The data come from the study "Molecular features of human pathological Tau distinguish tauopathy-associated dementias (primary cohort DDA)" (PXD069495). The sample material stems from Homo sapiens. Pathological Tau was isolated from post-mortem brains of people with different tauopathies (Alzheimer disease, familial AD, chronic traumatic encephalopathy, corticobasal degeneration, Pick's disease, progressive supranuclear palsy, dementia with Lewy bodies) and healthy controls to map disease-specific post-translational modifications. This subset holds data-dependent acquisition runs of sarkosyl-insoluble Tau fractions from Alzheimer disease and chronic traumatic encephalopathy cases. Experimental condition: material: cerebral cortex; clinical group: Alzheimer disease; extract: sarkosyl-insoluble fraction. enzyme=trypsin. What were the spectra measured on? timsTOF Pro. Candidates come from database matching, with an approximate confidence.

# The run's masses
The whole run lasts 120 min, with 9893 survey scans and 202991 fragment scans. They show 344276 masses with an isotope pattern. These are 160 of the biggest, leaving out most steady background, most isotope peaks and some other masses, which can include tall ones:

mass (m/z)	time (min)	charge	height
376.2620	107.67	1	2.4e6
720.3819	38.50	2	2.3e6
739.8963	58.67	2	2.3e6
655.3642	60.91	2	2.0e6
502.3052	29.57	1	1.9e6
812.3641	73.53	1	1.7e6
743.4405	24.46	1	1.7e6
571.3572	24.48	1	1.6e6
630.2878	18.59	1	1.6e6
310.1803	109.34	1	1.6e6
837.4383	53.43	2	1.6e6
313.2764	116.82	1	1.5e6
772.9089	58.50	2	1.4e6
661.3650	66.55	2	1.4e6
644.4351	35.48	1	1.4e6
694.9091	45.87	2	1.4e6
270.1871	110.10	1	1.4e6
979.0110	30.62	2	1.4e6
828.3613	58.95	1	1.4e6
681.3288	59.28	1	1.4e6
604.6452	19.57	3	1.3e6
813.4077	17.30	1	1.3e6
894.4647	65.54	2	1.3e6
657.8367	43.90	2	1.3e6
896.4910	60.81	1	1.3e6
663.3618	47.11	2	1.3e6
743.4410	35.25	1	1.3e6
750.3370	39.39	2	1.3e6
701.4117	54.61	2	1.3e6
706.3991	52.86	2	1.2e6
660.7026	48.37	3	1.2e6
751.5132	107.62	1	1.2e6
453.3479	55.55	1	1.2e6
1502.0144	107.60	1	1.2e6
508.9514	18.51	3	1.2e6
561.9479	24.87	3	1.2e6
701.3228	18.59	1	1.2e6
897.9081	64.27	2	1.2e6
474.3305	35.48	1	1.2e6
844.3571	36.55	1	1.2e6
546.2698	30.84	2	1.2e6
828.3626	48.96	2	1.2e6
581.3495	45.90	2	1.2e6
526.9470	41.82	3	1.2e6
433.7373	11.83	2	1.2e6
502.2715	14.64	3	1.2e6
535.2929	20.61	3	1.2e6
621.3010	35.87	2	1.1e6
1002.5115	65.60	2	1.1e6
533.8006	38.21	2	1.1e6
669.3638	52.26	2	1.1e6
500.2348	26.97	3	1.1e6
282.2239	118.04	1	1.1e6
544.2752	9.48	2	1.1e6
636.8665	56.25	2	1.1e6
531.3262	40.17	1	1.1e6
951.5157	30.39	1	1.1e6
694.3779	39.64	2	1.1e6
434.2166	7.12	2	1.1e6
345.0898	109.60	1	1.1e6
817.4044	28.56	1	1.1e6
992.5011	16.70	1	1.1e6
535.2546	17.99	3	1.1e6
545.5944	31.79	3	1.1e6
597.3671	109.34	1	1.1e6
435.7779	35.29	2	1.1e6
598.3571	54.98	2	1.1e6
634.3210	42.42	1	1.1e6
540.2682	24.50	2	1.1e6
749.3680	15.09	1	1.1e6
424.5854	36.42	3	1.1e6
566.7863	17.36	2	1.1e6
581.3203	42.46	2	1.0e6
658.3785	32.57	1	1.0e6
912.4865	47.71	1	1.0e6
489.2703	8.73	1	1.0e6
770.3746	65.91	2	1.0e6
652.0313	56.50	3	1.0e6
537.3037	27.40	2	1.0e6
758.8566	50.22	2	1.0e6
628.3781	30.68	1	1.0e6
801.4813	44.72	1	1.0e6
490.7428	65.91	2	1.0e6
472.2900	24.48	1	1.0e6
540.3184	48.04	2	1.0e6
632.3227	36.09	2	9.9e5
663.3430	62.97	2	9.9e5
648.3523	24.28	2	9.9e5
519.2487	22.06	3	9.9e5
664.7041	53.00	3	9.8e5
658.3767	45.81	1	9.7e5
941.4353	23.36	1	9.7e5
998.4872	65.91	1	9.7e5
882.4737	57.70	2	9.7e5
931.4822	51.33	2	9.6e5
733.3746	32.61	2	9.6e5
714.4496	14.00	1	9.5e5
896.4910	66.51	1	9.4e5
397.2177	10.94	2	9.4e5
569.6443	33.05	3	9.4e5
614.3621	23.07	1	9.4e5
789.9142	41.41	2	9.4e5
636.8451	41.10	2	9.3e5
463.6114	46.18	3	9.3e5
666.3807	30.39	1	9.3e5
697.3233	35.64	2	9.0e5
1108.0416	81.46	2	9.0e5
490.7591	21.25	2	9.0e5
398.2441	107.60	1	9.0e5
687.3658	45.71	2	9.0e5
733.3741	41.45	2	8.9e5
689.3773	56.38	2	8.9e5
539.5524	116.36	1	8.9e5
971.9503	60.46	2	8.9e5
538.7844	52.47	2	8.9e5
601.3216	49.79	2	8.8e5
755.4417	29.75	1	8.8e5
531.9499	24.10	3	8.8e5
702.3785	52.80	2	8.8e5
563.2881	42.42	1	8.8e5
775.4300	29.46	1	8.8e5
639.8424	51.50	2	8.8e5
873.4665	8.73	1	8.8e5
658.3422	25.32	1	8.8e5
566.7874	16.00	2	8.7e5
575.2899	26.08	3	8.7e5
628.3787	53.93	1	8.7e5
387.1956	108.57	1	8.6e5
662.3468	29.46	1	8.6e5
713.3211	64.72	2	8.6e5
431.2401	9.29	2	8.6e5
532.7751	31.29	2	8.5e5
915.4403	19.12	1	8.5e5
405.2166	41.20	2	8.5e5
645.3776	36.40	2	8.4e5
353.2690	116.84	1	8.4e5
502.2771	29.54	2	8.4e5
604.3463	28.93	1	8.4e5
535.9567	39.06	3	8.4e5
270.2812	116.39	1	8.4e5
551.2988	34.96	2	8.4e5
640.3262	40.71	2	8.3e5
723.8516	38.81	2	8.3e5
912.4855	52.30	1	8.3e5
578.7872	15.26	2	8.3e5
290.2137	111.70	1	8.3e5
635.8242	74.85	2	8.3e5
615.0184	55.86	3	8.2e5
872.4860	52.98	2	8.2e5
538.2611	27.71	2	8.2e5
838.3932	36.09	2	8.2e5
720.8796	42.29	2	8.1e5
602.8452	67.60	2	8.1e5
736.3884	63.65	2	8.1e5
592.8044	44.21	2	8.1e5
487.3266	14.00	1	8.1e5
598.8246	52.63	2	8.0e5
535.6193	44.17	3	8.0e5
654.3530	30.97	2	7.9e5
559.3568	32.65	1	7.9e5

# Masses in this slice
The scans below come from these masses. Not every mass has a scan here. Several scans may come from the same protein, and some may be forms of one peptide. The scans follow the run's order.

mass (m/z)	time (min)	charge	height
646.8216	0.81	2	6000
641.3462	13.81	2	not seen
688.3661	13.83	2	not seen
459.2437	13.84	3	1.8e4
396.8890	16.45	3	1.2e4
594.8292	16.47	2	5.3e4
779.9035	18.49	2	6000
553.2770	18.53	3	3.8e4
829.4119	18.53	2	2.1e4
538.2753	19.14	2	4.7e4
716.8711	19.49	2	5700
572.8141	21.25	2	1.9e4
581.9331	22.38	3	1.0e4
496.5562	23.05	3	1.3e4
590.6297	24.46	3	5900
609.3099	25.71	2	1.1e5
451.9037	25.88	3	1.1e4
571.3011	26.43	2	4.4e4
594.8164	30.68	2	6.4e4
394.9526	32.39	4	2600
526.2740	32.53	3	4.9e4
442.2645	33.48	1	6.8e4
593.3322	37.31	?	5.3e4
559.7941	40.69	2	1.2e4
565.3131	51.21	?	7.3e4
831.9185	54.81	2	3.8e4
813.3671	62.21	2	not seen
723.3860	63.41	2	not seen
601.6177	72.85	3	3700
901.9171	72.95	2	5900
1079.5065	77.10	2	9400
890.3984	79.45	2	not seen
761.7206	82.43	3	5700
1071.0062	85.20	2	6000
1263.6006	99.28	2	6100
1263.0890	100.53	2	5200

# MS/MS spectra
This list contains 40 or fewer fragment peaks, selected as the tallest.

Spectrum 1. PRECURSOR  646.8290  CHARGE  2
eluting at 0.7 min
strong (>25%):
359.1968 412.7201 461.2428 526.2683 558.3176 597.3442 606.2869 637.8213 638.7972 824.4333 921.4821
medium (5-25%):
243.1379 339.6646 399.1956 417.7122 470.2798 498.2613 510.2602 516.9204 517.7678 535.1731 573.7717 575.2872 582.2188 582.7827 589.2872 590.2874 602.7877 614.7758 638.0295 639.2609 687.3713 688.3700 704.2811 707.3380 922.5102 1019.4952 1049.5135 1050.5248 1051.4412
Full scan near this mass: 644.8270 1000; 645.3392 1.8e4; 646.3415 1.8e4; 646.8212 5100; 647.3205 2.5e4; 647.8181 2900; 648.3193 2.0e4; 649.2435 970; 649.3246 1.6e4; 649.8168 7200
Proposed peptides: {"IEEPHEAKPDK": "firm, 99%"}
Peak annotations:
  243.14 b2
  359.20 y3
  412.72 y7²⁺
  461.24 y8²⁺
  558.32 y5
  573.77 b10²⁺
  590.29 y10²⁺
  606.29 b5
  637.82 parent-H2O²⁺
  687.37 y6
  824.43 y7
  921.48 y8
  1050.52 y9

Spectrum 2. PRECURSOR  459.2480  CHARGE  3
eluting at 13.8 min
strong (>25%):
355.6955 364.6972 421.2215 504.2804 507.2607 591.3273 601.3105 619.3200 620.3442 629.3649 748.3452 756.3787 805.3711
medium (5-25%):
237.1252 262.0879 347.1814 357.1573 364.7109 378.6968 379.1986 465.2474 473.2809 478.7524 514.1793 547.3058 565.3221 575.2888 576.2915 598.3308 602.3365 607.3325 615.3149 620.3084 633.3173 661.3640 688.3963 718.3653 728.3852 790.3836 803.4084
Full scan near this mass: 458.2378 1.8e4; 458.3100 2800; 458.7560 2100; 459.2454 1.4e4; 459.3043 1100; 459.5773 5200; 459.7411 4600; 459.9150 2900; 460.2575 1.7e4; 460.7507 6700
Proposed peptides: {"YTRPTHLSC[Propionamide]VK": "firm, 99%"}
Peak annotations:
  237.13 a2
  262.09 internal SC[Propionamide]
  378.70 b6²⁺
  421.22 b3
  478.75 b8²⁺
  507.26 y4
  547.31 y9-H2O²⁺
  591.33 a5
  601.31 b5-H2O
  602.34 y5-H2O
  615.31 b10²⁺
  619.32 b5
  620.34 y5
  728.39 a6
  756.38 b6

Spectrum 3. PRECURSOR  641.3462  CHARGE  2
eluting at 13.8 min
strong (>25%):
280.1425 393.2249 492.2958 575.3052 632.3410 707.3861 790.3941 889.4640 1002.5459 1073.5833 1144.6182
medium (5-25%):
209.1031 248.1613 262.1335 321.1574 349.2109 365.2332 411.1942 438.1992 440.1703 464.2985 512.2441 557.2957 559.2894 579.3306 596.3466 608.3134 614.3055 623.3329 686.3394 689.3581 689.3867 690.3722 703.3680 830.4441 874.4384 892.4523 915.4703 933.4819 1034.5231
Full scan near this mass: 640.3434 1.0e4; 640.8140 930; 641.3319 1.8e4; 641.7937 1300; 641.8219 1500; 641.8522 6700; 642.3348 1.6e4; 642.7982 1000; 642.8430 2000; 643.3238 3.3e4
Proposed peptides: {"HAALVSQPETTK": "firm, 99%"}
Peak annotations:
  209.10 b2
  248.16 y2
  262.13 b3-H2O
  280.14 b3
  349.21 y3
  365.23 a4
  393.22 b4
  464.30 a5
  492.30 b5
  557.30 y5-H2O
  559.29 b11-H2O²⁺
  575.31 y5
  579.33 b6
  632.34 parent-H2O²⁺
  686.34 y6-NH3
  689.39 b7-H2O
  703.37 y6
  707.39 b7
  790.39 y7
  889.46 y8
  915.47 b9-H2O
  933.48 b9
  1002.55 y9
  1034.52 b10
  1073.58 y10
  1144.62 y11

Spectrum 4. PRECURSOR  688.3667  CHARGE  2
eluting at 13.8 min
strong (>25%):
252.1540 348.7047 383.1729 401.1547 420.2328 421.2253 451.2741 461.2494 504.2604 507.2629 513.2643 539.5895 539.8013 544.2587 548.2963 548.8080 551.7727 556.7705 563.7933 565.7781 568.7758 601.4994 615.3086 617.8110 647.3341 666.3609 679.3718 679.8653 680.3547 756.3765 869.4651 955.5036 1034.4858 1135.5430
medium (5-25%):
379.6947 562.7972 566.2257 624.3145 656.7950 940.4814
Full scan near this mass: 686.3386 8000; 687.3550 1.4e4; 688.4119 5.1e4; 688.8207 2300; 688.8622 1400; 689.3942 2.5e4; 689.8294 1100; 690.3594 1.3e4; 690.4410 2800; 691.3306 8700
The same neutral mass as scan 2, at another charge and at about the same time. The peaks in common include that scan's b3, b6, b10²⁺ and y4.
Proposed peptides: {"YTRPTHLSC[Propionamide]VK": "firm, 99%"}
Peak annotations:
  420.23 y3
  421.23 b3
  507.26 y4
  556.77 b9-H2O²⁺
  565.78 b9²⁺
  615.31 b10²⁺
  756.38 b6
  869.47 b7
  955.50 y8

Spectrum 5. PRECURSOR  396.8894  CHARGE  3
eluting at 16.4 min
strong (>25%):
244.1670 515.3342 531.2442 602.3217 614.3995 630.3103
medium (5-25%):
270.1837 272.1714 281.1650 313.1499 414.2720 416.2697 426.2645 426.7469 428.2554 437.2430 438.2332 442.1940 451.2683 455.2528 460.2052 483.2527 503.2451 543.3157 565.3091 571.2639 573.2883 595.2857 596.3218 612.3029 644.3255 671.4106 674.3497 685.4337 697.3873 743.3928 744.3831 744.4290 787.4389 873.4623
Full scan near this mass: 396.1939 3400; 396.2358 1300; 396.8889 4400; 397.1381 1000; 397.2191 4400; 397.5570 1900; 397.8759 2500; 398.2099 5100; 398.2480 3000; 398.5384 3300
Proposed peptides: {"TTISDKEAVPK": "good, 90%"}
Peak annotations:
  244.17 y2
  414.27 y4
  437.24 y8²⁺
  543.32 y5
  671.41 y6
  873.46 y8

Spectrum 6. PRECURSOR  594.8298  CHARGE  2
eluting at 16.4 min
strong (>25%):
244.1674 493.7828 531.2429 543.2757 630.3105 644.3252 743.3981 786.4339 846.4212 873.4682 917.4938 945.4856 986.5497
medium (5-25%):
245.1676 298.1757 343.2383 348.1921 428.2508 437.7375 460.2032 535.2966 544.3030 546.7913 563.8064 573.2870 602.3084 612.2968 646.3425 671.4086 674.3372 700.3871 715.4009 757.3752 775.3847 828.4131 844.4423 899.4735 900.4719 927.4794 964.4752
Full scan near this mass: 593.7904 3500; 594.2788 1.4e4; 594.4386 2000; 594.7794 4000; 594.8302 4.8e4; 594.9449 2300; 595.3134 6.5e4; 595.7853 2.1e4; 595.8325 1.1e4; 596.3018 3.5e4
Same neutral mass as scan 5, at another charge and at about the same time. Recurring here: that scan's y2, y6 and y8.
Proposed peptides: {"TTISDKEAVPK": "firm, 99%"}
Peak annotations:
  244.17 y2
  298.18 b3-H2O
  343.24 y3
  428.25 internal KEAV
  460.20 internal SDKE
  493.78 y9²⁺
  535.30 y10-H2O²⁺
  544.30 y10²⁺
  646.34 b6
  671.41 y6
  757.38 b7-H2O
  775.38 b7
  786.43 y7
  828.41 b8-H2O
  846.42 b8
  873.47 y8
  917.49 a9
  927.48 b9-H2O
  945.49 b9
  986.55 y9

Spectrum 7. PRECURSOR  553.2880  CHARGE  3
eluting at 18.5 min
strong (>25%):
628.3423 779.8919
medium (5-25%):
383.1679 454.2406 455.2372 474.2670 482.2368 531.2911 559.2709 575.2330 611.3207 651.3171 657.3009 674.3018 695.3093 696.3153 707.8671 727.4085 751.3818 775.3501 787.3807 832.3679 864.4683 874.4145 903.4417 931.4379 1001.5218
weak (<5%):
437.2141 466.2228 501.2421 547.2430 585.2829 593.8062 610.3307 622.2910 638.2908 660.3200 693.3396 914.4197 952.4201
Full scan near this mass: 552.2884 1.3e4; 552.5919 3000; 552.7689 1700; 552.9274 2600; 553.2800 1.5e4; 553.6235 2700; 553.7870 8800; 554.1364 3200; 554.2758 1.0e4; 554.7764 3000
Proposed peptides: {"VGSLDNAHHVPGGGNVK": "firm, 99%"}
Peak annotations:
  383.17 internal PGGGN
  466.22 b9²⁺
  474.27 y5
  482.24 internal PGGGNV
  531.29 y6
  593.81 y12²⁺
  611.32 y7-NH3
  628.34 y7
  651.32 y13²⁺
  707.87 y14²⁺
  727.41 y8
  751.38 y15²⁺
  779.89 y16²⁺
  864.47 y9
  903.44 a9
  914.42 b9-NH3
  931.44 b9
  1001.52 y10

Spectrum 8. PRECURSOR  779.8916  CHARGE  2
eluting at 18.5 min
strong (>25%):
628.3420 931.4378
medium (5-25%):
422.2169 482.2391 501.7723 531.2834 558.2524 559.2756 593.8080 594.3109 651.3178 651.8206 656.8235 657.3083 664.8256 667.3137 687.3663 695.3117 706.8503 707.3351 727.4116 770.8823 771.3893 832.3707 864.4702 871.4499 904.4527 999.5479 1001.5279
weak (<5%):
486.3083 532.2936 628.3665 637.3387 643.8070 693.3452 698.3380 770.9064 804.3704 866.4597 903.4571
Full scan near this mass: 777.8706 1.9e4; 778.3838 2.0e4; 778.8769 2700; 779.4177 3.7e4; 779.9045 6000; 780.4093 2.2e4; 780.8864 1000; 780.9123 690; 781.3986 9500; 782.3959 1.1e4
Compared with scan 7, the neutral mass is about 99.07 Da lighter. Shared peaks include scan 7's y7, y8, y9, y10, y12²⁺ and y13²⁺. Moved by the same mass: scan 7's b9 to 832.37 (b8 here).
Proposed peptides: {"GSLDNAHHVPGGGNVK": "firm, 99%"}
Peak annotations:
  482.24 internal PGGGNV
  558.25 b6
  593.81 y12²⁺
  594.31 y12²⁺ iso1
  628.34 y7
  651.32 y13²⁺
  657.31 b14²⁺
  667.31 a7
  695.31 b7
  727.41 y8
  770.88 parent-H2O²⁺
  771.39 parent-H2O²⁺ iso1
  804.37 a8
  832.37 b8
  864.47 y9
  931.44 b9
  1001.53 y10

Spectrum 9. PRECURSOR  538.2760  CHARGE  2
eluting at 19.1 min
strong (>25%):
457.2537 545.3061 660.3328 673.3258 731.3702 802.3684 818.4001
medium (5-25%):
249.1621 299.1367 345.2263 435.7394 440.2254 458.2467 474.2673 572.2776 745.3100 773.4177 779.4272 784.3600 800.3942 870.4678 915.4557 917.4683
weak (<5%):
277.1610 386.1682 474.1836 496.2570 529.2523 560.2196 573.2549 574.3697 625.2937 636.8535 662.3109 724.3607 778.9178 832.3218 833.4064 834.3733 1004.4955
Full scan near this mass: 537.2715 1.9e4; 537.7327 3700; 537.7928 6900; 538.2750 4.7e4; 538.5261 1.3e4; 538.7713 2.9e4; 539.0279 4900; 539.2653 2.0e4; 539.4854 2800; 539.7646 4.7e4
Proposed peptides: {"ASVSADAEVAR": "firm, 99%"}
Peak annotations:
  345.23 y3
  474.27 y4
  545.31 y5
  660.33 y6
  731.37 y7
  800.39 y8-H2O
  818.40 y8
  917.47 y9
  1004.50 y10

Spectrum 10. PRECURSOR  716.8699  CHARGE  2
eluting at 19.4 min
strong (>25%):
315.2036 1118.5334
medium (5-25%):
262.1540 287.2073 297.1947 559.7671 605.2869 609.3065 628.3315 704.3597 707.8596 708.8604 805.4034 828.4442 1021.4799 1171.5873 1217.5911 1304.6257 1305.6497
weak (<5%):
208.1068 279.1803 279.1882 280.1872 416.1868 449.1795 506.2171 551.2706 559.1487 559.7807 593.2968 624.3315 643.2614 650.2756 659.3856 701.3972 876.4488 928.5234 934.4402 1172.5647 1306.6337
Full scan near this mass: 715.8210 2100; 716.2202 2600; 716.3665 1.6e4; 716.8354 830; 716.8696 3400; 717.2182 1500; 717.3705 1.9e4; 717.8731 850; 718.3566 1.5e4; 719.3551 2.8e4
Proposed peptides: {"KSVPSETVVEDSR": "firm, 99%"}
Peak annotations:
  262.15 y2
  287.21 a3
  297.19 b3-H2O
  315.20 b3
  506.22 y4
  559.77 y10²⁺
  605.29 y5
  609.31 y11²⁺
  628.33 b6
  704.36 y6
  707.86 parent-H2O²⁺
  805.40 y7
  828.44 b8
  934.44 y8
  1021.48 y9
  1118.53 y10
  1171.59 b11
  1217.59 y11
  1304.63 y12

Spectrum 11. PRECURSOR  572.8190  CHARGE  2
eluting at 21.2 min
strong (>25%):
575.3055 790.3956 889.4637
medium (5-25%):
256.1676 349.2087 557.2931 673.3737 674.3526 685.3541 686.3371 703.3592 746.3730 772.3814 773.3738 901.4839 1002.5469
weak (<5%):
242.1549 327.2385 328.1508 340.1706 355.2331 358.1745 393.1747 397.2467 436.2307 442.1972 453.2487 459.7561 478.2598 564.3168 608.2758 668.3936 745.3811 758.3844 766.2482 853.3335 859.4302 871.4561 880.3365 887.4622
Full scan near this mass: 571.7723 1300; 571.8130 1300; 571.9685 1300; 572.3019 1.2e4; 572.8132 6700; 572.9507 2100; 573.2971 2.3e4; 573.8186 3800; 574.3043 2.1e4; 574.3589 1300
Against scan 3, this peptide measures about 137.05 Da lighter. Shared peaks include that scan's y3, y5, y6, y7, y8 and y9. Shifted by that mass: that scan's b4 to 256.17 (b3 here), b5 to 355.23 (b4 here).
Proposed peptides: {"AALVSQPETTK": "firm, 99%"}
Peak annotations:
  256.17 b3
  327.24 a4
  328.15 internal PET
  349.21 y3
  355.23 b4
  436.23 y8-H2O²⁺
  442.20 internal SQPE
  557.29 y5-H2O
  575.31 y5
  685.35 y6-H2O
  686.34 y6-NH3
  703.36 y6
  772.38 y7-H2O
  773.37 y7-NH3
  790.40 y7
  871.46 y8-H2O
  889.46 y8
  1002.55 y9

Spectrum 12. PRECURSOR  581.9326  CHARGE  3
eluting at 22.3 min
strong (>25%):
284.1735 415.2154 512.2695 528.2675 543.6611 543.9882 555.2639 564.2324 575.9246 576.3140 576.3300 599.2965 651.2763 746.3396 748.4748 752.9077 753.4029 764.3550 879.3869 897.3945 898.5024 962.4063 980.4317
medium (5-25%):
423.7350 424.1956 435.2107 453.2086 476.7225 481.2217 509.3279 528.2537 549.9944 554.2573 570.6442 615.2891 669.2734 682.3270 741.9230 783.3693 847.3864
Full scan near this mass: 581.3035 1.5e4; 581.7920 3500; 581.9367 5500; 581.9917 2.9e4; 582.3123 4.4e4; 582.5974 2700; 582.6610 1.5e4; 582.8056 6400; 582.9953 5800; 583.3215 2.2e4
Proposed peptides: {"ESVHESIDTM[Oxidation]SPMHK": "good, 95%"}
Peak annotations:
  284.17 y2
  415.22 y3
  424.20 y7²⁺
  453.21 b4
  512.27 y4
  564.23 b5-H2O
  575.92 parent-H2O³⁺
  599.30 y5
  651.28 b6-H2O
  669.27 b6
  746.34 y6
  764.36 y13²⁺
  847.39 y7
  879.39 b8-H2O
  897.39 b8
  962.41 y8
  980.43 b9-H2O

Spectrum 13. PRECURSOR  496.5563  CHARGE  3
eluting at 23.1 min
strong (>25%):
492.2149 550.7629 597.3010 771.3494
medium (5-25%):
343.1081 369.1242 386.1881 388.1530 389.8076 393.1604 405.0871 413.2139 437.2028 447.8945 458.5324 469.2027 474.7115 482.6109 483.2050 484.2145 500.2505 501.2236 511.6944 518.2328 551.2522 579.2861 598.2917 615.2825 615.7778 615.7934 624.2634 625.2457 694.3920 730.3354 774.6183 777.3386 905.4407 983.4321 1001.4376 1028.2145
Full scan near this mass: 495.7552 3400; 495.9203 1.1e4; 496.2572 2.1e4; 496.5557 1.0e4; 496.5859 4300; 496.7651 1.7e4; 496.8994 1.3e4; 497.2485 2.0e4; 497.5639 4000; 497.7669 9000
Proposed peptides: none found

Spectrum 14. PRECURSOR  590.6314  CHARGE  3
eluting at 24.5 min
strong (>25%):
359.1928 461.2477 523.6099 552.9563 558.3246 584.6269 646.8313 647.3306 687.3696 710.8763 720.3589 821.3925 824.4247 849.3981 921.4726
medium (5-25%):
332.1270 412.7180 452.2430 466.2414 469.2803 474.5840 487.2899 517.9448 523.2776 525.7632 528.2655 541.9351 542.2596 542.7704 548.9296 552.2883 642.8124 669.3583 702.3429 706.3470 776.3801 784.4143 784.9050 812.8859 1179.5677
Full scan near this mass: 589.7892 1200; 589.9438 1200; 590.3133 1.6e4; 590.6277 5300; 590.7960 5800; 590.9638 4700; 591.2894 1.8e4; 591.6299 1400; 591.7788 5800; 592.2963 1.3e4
Against scan 1, this peptide measures about 477.23 Da heavier. Shared peaks include that scan's y3, y5, y6, y7, y7²⁺, y8 and y8²⁺. Shifted by that mass: that scan's b2 to 720.36 (b6 here).
Proposed peptides: {"DSFKIEEPHEAKPDK": "firm, 99%"}
Peak annotations:
  332.13 b3-H2O
  359.19 y3
  412.72 y7²⁺
  452.24 y8-H2O²⁺
  461.25 y8²⁺
  466.24 internal HEAK
  469.28 y4-H2O
  487.29 y4
  523.28 y13³⁺
  523.61 y13³⁺ iso1
  525.76 y9²⁺
  542.26 b9²⁺
  552.29 y14³⁺
  558.32 y5
  584.63 parent-H2O³⁺
  646.83 y11²⁺
  647.33 y11²⁺ iso1
  669.36 y6-H2O
  687.37 y6
  702.34 b6-H2O
  706.35 b12²⁺
  710.88 y12²⁺
  720.36 b6
  784.41 y13²⁺
  824.42 y7
  849.40 b7
  921.47 y8
  1179.57 y10

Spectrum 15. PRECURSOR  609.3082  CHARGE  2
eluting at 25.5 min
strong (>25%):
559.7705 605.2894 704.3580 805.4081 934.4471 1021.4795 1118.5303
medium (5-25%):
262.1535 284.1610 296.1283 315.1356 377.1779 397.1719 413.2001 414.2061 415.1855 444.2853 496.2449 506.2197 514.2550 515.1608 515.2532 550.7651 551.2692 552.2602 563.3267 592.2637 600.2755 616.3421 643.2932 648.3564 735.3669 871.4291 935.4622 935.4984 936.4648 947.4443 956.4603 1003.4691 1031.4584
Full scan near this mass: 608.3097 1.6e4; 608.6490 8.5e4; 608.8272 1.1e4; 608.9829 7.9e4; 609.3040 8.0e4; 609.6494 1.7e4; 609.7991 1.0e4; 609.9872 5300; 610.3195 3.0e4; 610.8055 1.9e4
Against scan 10, this peptide measures about 215.12 Da lighter. The peaks in common include that scan's y4, y5, y6, y7, y8, y9, y10 and y10²⁺. Shifted by that mass: that scan's b6 to 413.20 (b4 here), b11 to 956.46 (b9 here).
Proposed peptides: {"VPSETVVEDSR": "firm, 99%"}
Peak annotations:
  262.15 y2
  284.16 b3
  377.18 y3
  413.20 b4
  415.19 internal PSET
  496.24 b5-H2O
  506.22 y4
  514.26 b5
  550.77 y10-H2O²⁺
  551.27 y10-H2O²⁺ iso1
  559.77 y10²⁺
  605.29 y5
  704.36 y6
  805.41 y7
  934.45 y8
  956.46 b9
  1003.47 y9-H2O
  1021.48 y9
  1118.53 y10

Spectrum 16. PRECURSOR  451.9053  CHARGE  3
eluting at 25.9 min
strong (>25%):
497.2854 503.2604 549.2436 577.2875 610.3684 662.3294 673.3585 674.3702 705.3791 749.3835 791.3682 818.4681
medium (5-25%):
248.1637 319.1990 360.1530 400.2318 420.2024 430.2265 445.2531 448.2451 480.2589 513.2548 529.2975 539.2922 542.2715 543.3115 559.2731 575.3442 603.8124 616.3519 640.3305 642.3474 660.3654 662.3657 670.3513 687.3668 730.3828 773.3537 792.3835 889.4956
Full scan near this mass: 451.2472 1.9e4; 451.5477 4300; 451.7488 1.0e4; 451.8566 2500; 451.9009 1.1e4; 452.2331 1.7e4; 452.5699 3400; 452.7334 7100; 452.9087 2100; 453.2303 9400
Proposed peptides: {"FETSALKEEATK": "firm, 99%"}
Peak annotations:
  248.16 y2
  319.20 y3
  360.15 b3-H2O
  430.23 y4-H2O
  445.25 y8²⁺
  448.25 y4
  480.26 y9-NH3²⁺
  539.29 y10²⁺
  559.27 y5-H2O
  577.29 y5
  603.81 y11²⁺
  687.37 y6-H2O
  705.38 y6
  818.47 y7
  889.50 y8

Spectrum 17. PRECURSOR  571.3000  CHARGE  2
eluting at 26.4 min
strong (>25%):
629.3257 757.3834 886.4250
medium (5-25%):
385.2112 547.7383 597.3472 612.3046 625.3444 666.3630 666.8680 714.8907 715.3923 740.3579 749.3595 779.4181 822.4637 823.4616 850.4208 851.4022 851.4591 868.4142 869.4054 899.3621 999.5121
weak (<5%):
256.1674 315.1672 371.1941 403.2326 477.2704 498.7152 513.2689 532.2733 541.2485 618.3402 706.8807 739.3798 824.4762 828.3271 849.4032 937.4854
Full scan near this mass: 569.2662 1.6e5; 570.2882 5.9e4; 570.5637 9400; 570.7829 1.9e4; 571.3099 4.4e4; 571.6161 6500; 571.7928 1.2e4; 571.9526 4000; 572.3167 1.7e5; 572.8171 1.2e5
Proposed peptides: {"AALEQPEVER": "firm, 99%"}
Peak annotations:
  256.17 b3
  315.17 y5²⁺
  371.19 internal LEQ
  385.21 b4
  403.23 y3
  513.27 b5
  532.27 y4
  612.30 y5-NH3
  629.33 y5
  739.38 y6-H2O
  740.36 y6-NH3
  757.38 y6
  868.41 y7-H2O
  869.41 y7-NH3
  886.43 y7
  999.51 y8

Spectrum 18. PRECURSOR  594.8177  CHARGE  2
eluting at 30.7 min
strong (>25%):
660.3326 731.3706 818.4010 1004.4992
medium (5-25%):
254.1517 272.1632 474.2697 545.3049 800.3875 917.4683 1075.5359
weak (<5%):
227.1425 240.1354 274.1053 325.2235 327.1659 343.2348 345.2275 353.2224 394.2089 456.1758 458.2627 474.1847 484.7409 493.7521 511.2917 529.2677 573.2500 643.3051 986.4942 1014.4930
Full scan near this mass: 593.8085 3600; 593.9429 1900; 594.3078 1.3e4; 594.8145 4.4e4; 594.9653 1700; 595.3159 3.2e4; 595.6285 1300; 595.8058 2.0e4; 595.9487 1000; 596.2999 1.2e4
Relative to scan 9, the neutral mass is about 113.08 Da heavier. Recurring here: scan 9's y3, y4, y5, y6, y7, y8, y9 and y10.
Proposed peptides: {"LASVSADAEVAR": "firm, 99%"}
Peak annotations:
  254.15 b3-H2O
  272.16 b3
  274.11 internal SAD
  345.23 y3
  353.22 b4-H2O
  458.26 b5
  474.27 y4
  493.75 y10-H2O²⁺
  511.29 b6-H2O
  529.27 y11-H2O²⁺
  545.30 y5
  643.31 y6-NH3
  660.33 y6
  731.37 y7
  800.39 y8-H2O
  818.40 y8
  917.47 y9
  986.49 y10-H2O
  1004.50 y10
  1075.54 y11

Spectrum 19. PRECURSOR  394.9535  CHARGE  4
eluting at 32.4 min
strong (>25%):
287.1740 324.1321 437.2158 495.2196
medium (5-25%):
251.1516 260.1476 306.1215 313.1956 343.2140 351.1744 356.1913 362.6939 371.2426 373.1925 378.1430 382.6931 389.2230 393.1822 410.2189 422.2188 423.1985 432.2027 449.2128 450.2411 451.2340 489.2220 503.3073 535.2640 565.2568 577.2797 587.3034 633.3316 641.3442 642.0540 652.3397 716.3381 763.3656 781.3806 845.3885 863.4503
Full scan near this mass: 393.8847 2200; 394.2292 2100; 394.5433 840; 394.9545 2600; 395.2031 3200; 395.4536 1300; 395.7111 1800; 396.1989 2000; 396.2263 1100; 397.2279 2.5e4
Proposed peptides: {"DAHIPVVEEHVM[Oxidation]GK": "firm, 99%"}
Peak annotations:
  251.15 internal HI
  287.17 y3-CH4SO
  306.12 b3-H2O
  324.13 b3
  351.17 y3
  422.22 b8-H2O²⁺
  423.20 y7²⁺
  437.22 b4
  450.24 y4
  495.22 internal VEEH
  587.30 y5
  633.33 b6
  716.34 y6
  845.39 y7

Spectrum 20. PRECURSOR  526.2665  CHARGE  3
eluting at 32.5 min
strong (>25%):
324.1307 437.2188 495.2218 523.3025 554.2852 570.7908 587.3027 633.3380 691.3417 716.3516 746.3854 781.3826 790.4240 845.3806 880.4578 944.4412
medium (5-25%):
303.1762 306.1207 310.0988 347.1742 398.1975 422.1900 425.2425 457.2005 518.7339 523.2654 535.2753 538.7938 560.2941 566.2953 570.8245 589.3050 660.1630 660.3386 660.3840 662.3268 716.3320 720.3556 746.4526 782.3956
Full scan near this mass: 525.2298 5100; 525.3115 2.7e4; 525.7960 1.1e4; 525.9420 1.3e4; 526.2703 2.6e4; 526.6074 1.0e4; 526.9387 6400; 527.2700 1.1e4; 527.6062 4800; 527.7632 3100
The same neutral mass as scan 19, in a different charge state and at about the same time. The peaks in common include that scan's b3, b4, b6, y5, y6 and y7.
Proposed peptides: {"DAHIPVVEEHVM[Oxidation]GK": "good, 90%"}
Peak annotations:
  306.12 b3-H2O
  324.13 b3
  425.24 internal PVVE
  437.22 b4
  495.22 internal VEEH
  523.30 y5-CH4SO
  538.79 y10-CH4SO²⁺
  554.29 internal PVVEE
  570.79 y10²⁺
  587.30 y5
  633.34 b6
  691.34 internal PVVEEH
  716.33 y6
  781.38 y7-CH4SO
  845.38 y7
  880.46 y8-CH4SO
  944.44 y8

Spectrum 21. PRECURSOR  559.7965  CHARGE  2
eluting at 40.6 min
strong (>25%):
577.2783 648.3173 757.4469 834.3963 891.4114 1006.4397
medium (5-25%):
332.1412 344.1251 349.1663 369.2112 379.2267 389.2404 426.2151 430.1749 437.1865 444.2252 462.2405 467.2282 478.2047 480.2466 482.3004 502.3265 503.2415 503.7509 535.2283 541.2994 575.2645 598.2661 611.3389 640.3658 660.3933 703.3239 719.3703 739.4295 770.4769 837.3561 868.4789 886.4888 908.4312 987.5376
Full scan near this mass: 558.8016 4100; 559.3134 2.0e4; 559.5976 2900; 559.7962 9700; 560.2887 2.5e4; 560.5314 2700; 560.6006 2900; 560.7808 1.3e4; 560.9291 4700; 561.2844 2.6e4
Proposed peptides: {"MTEPSALIEK": "firm, 99%"}
Peak annotations:
  344.13 b3-H2O
  369.21 internal PSAL
  379.23 y7²⁺
  389.24 y3
  482.30 internal PSALI
  502.33 y4
  611.34 internal PSALIE
  660.39 y6
  739.43 y7-H2O
  757.45 y7
  868.48 y8-H2O
  886.49 y8
  987.54 y9

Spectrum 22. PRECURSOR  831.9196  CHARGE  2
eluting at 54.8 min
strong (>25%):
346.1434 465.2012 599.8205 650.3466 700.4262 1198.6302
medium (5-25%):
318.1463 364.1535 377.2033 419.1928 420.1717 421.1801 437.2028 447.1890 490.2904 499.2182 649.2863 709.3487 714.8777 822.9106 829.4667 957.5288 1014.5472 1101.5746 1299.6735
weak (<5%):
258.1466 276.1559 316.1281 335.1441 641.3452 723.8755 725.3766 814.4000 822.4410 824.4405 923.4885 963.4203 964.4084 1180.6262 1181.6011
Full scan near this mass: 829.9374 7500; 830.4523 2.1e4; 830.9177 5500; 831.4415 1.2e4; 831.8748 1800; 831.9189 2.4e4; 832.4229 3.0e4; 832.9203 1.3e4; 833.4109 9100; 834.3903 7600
Proposed peptides: {"DTFTPSGQEPILTEK": "firm, 99%"}
Peak annotations:
  258.15 y2-H2O
  276.16 y2
  346.14 b3-H2O
  364.15 b3
  377.20 y3
  437.20 a4
  447.19 b4-H2O
  465.20 b4
  490.29 y4
  499.22 internal PSGQE
  599.82 y11²⁺
  641.35 y12-H2O²⁺
  649.29 b6
  650.35 y12²⁺
  700.43 y6
  714.88 y13-H2O²⁺
  723.88 y13²⁺
  822.91 parent-H2O²⁺
  829.47 y7
  957.53 y8
  963.42 b9
  1014.55 y9
  1101.57 y10
  1180.63 y11-H2O
  1181.60 y11-NH3
  1198.63 y11
  1299.67 y12

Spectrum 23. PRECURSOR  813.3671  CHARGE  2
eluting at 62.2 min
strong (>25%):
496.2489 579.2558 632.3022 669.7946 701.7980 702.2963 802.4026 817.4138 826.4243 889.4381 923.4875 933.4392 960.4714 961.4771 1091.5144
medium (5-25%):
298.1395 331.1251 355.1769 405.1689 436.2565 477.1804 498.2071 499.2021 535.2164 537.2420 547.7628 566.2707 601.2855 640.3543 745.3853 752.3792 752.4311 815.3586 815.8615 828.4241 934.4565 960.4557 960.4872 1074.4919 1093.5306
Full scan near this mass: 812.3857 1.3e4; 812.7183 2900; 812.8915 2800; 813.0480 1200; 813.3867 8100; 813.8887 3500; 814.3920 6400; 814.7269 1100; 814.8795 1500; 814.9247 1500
Proposed peptides: {"SDFGQMASGLNIDDR": "firm, 99%"}
Peak annotations:
  405.17 y3
  535.22 b5
  601.29 y11-H2O²⁺
  632.30 y5
  745.39 y6
  802.40 y7
  889.44 y8
  960.47 y9
  1074.49 y10-NH3
  1091.51 y10

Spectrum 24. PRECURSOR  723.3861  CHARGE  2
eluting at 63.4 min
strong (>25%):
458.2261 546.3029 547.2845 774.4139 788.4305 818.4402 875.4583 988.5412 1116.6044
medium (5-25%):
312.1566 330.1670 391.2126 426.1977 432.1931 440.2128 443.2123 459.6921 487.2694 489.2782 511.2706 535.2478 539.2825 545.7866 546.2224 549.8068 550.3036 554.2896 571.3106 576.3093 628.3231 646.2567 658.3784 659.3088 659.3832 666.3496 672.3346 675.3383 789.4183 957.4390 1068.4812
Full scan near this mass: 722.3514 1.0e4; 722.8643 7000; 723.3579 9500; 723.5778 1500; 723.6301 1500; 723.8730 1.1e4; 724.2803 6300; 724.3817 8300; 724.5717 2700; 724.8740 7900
Proposed peptides: {"DTLQITDLGVSGAR": "firm, 99%"}
Peak annotations:
  312.16 b3-H2O
  330.17 b3
  440.21 b4-H2O
  458.23 b4
  489.28 y5
  546.30 y6
  549.81 y11-H2O²⁺
  550.30 y11-H2O²⁺ iso1
  554.29 b5-NH3
  571.31 b5
  659.38 y7
  774.41 y8
  875.46 y9
  988.54 y10
  1116.60 y11

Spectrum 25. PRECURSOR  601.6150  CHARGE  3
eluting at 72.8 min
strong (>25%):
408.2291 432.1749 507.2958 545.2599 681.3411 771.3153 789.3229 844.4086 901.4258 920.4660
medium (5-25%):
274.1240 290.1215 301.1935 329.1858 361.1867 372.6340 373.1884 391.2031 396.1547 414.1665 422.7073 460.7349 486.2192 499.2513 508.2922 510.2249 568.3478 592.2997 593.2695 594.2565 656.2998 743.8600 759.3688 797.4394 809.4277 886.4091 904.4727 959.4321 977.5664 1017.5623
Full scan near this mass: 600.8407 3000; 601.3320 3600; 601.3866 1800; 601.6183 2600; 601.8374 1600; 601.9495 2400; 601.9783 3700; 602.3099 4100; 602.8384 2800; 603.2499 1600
Proposed peptides: {"TDSQLEDLGYC[Propionamide]VFNK": "firm, 99%"}
Peak annotations:
  274.12 internal C[Propionamide]V
  329.19 internal SQL
  361.19 internal VFN
  391.20 y3-NH3
  408.23 y3
  414.17 b4-H2O
  422.71 y6²⁺
  432.17 b4
  486.22 internal QLED
  499.25 y8-NH3²⁺
  507.30 y4
  545.26 b5
  656.30 b6-H2O
  681.34 y5
  771.32 b7-H2O
  789.32 b7
  844.41 y6
  901.43 y7
  959.43 b9

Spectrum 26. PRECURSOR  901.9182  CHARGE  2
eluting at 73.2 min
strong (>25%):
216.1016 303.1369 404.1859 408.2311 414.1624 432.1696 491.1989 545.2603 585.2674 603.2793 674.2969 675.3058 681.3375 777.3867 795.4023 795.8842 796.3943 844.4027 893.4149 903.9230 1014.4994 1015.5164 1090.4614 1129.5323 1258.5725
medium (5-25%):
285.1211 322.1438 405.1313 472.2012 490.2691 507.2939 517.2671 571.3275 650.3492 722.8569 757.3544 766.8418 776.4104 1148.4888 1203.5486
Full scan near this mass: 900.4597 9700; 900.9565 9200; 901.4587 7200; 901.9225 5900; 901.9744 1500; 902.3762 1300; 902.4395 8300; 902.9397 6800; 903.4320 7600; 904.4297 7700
Same neutral mass as scan 25, at another charge and at about the same time. Shared peaks include that scan's b4, b5, y3, y4, y5 and y6.
Proposed peptides: {"TDSQLEDLGYC[Propionamide]VFNK": "firm, 98%"}
Peak annotations:
  408.23 y3
  414.16 b4-H2O
  432.17 b4
  490.27 y4-NH3
  507.29 y4
  545.26 b5
  674.30 b6
  681.34 y5
  844.40 y6
  893.41 parent-NH3²⁺
  1014.50 y8
  1129.53 y9
  1258.57 y10

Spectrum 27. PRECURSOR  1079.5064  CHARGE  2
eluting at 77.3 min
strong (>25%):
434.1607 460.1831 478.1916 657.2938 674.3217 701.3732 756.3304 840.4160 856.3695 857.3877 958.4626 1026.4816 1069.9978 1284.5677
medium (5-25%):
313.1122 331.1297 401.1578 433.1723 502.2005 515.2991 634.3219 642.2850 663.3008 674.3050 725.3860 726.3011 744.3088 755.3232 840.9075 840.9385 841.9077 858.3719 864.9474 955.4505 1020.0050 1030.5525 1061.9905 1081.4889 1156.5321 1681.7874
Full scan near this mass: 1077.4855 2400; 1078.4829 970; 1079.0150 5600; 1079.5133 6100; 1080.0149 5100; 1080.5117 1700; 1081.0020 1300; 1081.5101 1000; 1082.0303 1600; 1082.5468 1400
Proposed peptides: {"QDSFPVSLEQ[Deamidated]AVTDSAM[Oxidation]TSK": "fair, 75%", "QDSFPVSLEQAVTDSAM[Oxidation]TSK via the M+1 peak": "speculative, 15%"}
The 1 Da shift has two readings: isotope or deamidation.
Peak annotations for the leading candidate:
  313.11 b3-H2O
  331.13 b3
  460.18 b4-H2O
  478.19 b4
  657.29 b6-NH3
  674.32 b6
  744.31 b7-NH3
  755.32 y7
  840.91 y16²⁺
  856.37 y8
  857.39 b8-NH3
  955.45 y9
  1026.48 y10
  1284.57 y12

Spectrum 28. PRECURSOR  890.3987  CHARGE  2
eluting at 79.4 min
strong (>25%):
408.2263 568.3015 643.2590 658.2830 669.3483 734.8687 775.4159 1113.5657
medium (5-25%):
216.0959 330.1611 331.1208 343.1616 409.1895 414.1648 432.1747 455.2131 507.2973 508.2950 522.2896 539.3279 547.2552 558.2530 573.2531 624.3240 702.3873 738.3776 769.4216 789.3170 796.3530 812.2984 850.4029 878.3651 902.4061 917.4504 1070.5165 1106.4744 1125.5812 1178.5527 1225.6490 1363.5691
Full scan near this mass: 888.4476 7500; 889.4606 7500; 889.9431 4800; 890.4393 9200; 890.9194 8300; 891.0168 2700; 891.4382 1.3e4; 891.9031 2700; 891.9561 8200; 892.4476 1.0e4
Against scan 26, this peptide measures about 23.04 Da lighter. The peaks in common include that scan's b4, y3 and y4. Shifted by that mass: scan 26's y5 to 658.28, y9 to 1106.47.
Proposed peptides: {"TDSQLEDLGYC[Trioxidation]VFNK": "good, 85%", "other": "speculative, 15%"}
Peak annotations:
  331.12 internal DSQ
  408.23 y3
  414.16 b4-H2O
  432.17 b4
  507.30 y4
  658.28 y5
  789.32 b7
  878.37 y7
  902.41 b8
  1106.47 y9

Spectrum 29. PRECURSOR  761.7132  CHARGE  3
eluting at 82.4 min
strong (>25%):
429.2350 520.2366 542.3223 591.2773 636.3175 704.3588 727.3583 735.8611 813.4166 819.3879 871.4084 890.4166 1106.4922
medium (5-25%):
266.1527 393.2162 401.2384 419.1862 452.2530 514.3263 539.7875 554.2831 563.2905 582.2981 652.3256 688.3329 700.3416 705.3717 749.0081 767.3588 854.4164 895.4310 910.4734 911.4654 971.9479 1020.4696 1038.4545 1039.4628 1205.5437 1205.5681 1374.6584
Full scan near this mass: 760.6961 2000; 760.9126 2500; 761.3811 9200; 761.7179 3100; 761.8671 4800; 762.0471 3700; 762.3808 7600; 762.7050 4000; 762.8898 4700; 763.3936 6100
Proposed peptides: {"LSVEIPC[Propionamide]PPAVSEADLATDER": "firm, 99%"}
Peak annotations:
  266.15 internal PPA
  401.24 a4
  419.19 y3
  429.24 b4
  452.25 internal PPAVS
  514.33 a5
  520.24 y4
  542.32 b5
  591.28 y5
  636.32 internal PC[Propionamide]PPAV
  704.36 y6
  727.36 y14-NH3²⁺
  735.86 y14²⁺
  813.42 b7
  819.39 y7
  871.41 y16²⁺
  890.42 y8
  910.47 b8
  1106.49 y10
  1205.57 y11

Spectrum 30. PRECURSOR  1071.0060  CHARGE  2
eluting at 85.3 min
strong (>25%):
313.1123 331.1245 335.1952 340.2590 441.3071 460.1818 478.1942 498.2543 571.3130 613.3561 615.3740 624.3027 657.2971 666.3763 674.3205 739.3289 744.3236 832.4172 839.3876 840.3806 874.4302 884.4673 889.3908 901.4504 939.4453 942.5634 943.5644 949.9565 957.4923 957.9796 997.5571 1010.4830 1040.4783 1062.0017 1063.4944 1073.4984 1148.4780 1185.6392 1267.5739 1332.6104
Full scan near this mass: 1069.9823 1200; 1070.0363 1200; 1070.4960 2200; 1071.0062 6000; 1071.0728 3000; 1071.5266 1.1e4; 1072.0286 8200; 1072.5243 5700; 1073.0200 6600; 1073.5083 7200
Proposed peptides: {"QDSFPVSLEQAVTDSAMTSK": "firm, 98%"}
Peak annotations:
  313.11 b3-H2O
  331.12 b3
  335.20 y3
  460.18 b4-H2O
  478.19 b4
  624.30 y6
  674.32 b6
  739.33 y7
  744.32 b7-NH3
  832.42 y16²⁺
  840.38 y8
  874.43 b8
  939.45 y9
  1010.48 y10
  1062.00 parent-H2O²⁺
  1267.57 y12
Probably co-isolated: IIITGDEDVDQDQALALAIK/2 at m/z 1071.07, with b3 340.26, b4 441.31, b6 613.36, y9 942.56

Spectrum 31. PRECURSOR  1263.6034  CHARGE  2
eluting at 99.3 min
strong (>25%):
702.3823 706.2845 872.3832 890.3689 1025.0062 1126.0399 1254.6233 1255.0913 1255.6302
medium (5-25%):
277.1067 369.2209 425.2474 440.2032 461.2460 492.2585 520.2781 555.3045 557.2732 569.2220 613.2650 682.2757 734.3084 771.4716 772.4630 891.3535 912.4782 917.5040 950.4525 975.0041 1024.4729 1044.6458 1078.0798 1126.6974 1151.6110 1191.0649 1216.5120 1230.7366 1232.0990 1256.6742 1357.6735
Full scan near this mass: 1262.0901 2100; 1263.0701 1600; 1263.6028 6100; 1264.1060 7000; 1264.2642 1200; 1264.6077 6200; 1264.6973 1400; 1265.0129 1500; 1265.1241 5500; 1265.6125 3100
Proposed peptides: {"QFDSPMPSPFQGGSFTLPLDVMK": "tentative, 60%", "other": "tentative, 40%"}
Peak annotations:
  557.27 internal PSPFQ
  702.38 y6
  706.28 b6
  890.37 b8
  1025.01 y19²⁺
  1126.04 y21²⁺
  1191.06 y22-NH3²⁺
  1255.09 parent-NH3²⁺

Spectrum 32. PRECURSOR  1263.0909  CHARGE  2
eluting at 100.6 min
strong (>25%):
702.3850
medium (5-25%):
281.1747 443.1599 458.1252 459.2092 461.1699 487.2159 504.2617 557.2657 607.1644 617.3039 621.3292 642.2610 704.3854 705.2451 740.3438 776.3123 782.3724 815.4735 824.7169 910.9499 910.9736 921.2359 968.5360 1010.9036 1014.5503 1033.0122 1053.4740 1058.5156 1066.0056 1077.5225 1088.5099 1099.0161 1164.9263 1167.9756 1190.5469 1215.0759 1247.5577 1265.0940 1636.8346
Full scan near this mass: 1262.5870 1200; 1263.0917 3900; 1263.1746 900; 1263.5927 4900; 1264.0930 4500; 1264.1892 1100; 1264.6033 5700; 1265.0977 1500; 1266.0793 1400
Proposed peptides: {"[Gln->pyro-Glu]-QFDSPM[Oxidation]PSPFQGGSFTLPLDVMK": "tentative, 60%", "other": "tentative, 40%"}
Peak annotations:
  443.16 b4-H2O
  461.17 b4
  702.39 y6
  705.25 b6
  815.47 y7
  910.97 y17²⁺
  1033.01 y19²⁺
  1636.83 y15

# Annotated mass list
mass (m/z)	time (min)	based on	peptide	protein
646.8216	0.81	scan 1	IEEPHEAKPDK	MAP2
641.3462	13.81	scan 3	HAALVSQPETTK	MAP2
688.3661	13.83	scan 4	YTRPTHLSC[Propionamide]VK	MAP2
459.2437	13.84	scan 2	YTRPTHLSC[Propionamide]VK	MAP2
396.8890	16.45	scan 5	TTISDKEAVPK	MAP2
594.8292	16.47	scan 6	TTISDKEAVPK	MAP2
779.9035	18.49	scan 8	GSLDNAHHVPGGGNVK	MAP2
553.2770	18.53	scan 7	VGSLDNAHHVPGGGNVK	MAP2
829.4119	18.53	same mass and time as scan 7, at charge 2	VGSLDNAHHVPGGGNVK	MAP2
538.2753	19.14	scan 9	ASVSADAEVAR	MAP2
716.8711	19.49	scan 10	KSVPSETVVEDSR	MAP2
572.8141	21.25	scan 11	AALVSQPETTK	MAP2
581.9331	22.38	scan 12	ESVHESIDTM[Oxidation]SPMHK	MAP2
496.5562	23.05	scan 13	unassigned	-
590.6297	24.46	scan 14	DSFKIEEPHEAKPDK	MAP2
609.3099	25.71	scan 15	VPSETVVEDSR	MAP2
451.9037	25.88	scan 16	FETSALKEEATK	MAP2
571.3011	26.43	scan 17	AALEQPEVER	MAP2
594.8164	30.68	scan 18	LASVSADAEVAR	MAP2
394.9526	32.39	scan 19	DAHIPVVEEHVM[Oxidation]GK	MAP2
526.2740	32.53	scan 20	DAHIPVVEEHVM[Oxidation]GK	MAP2
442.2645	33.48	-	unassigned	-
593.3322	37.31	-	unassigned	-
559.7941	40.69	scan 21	MTEPSALIEK	MAP2
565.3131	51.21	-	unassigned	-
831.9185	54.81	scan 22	DTFTPSGQEPILTEK	MAP2
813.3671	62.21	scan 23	SDFGQMASGLNIDDR	MAP2
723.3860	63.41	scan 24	DTLQITDLGVSGAR	MAP2
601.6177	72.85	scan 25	TDSQLEDLGYC[Propionamide]VFNK	MAP2
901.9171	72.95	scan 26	TDSQLEDLGYC[Propionamide]VFNK	MAP2
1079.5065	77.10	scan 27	QDSFPVSLEQ[Deamidated]AVTDSAM[Oxidation]TSK (uncertain)	MAP2
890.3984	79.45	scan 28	TDSQLEDLGYC[Trioxidation]VFNK	MAP2
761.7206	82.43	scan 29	LSVEIPC[Propionamide]PPAVSEADLATDER	MAP2
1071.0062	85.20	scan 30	QDSFPVSLEQAVTDSAMTSK	MAP2
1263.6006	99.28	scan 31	QFDSPMPSPFQGGSFTLPLDVMK (uncertain)	MAP2, if the peptide is right
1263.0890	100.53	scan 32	[Gln->pyro-Glu]-QFDSPM[Oxidation]PSPFQGGSFTLPLDVMK (uncertain)	MAP2, if the peptide is right

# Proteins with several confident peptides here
- Scans 1, 2, 3, 4, 5, 6, 7, 8, 9, 10, 11, 12, 14, 15, 16, 17, 18, 19, 20, 21, 22, 23, 24, 25, 26, 27, 28, 29 and 30: 23 peptides of Microtubule-associated protein 2 (MAP2, P11137). These scans cover residues 194-205, 364-378, 393-406, 424-438, 448-458, 496-515, 521-530, 573-584, 600-614, 819-830, 832-844, 860-874, 1051-1065, 1169-1189, 1253-1266, 1312-1321, 1493-1503 and 1740-1756 of its 1827 residues. Scans 31 and 32 may belong here too.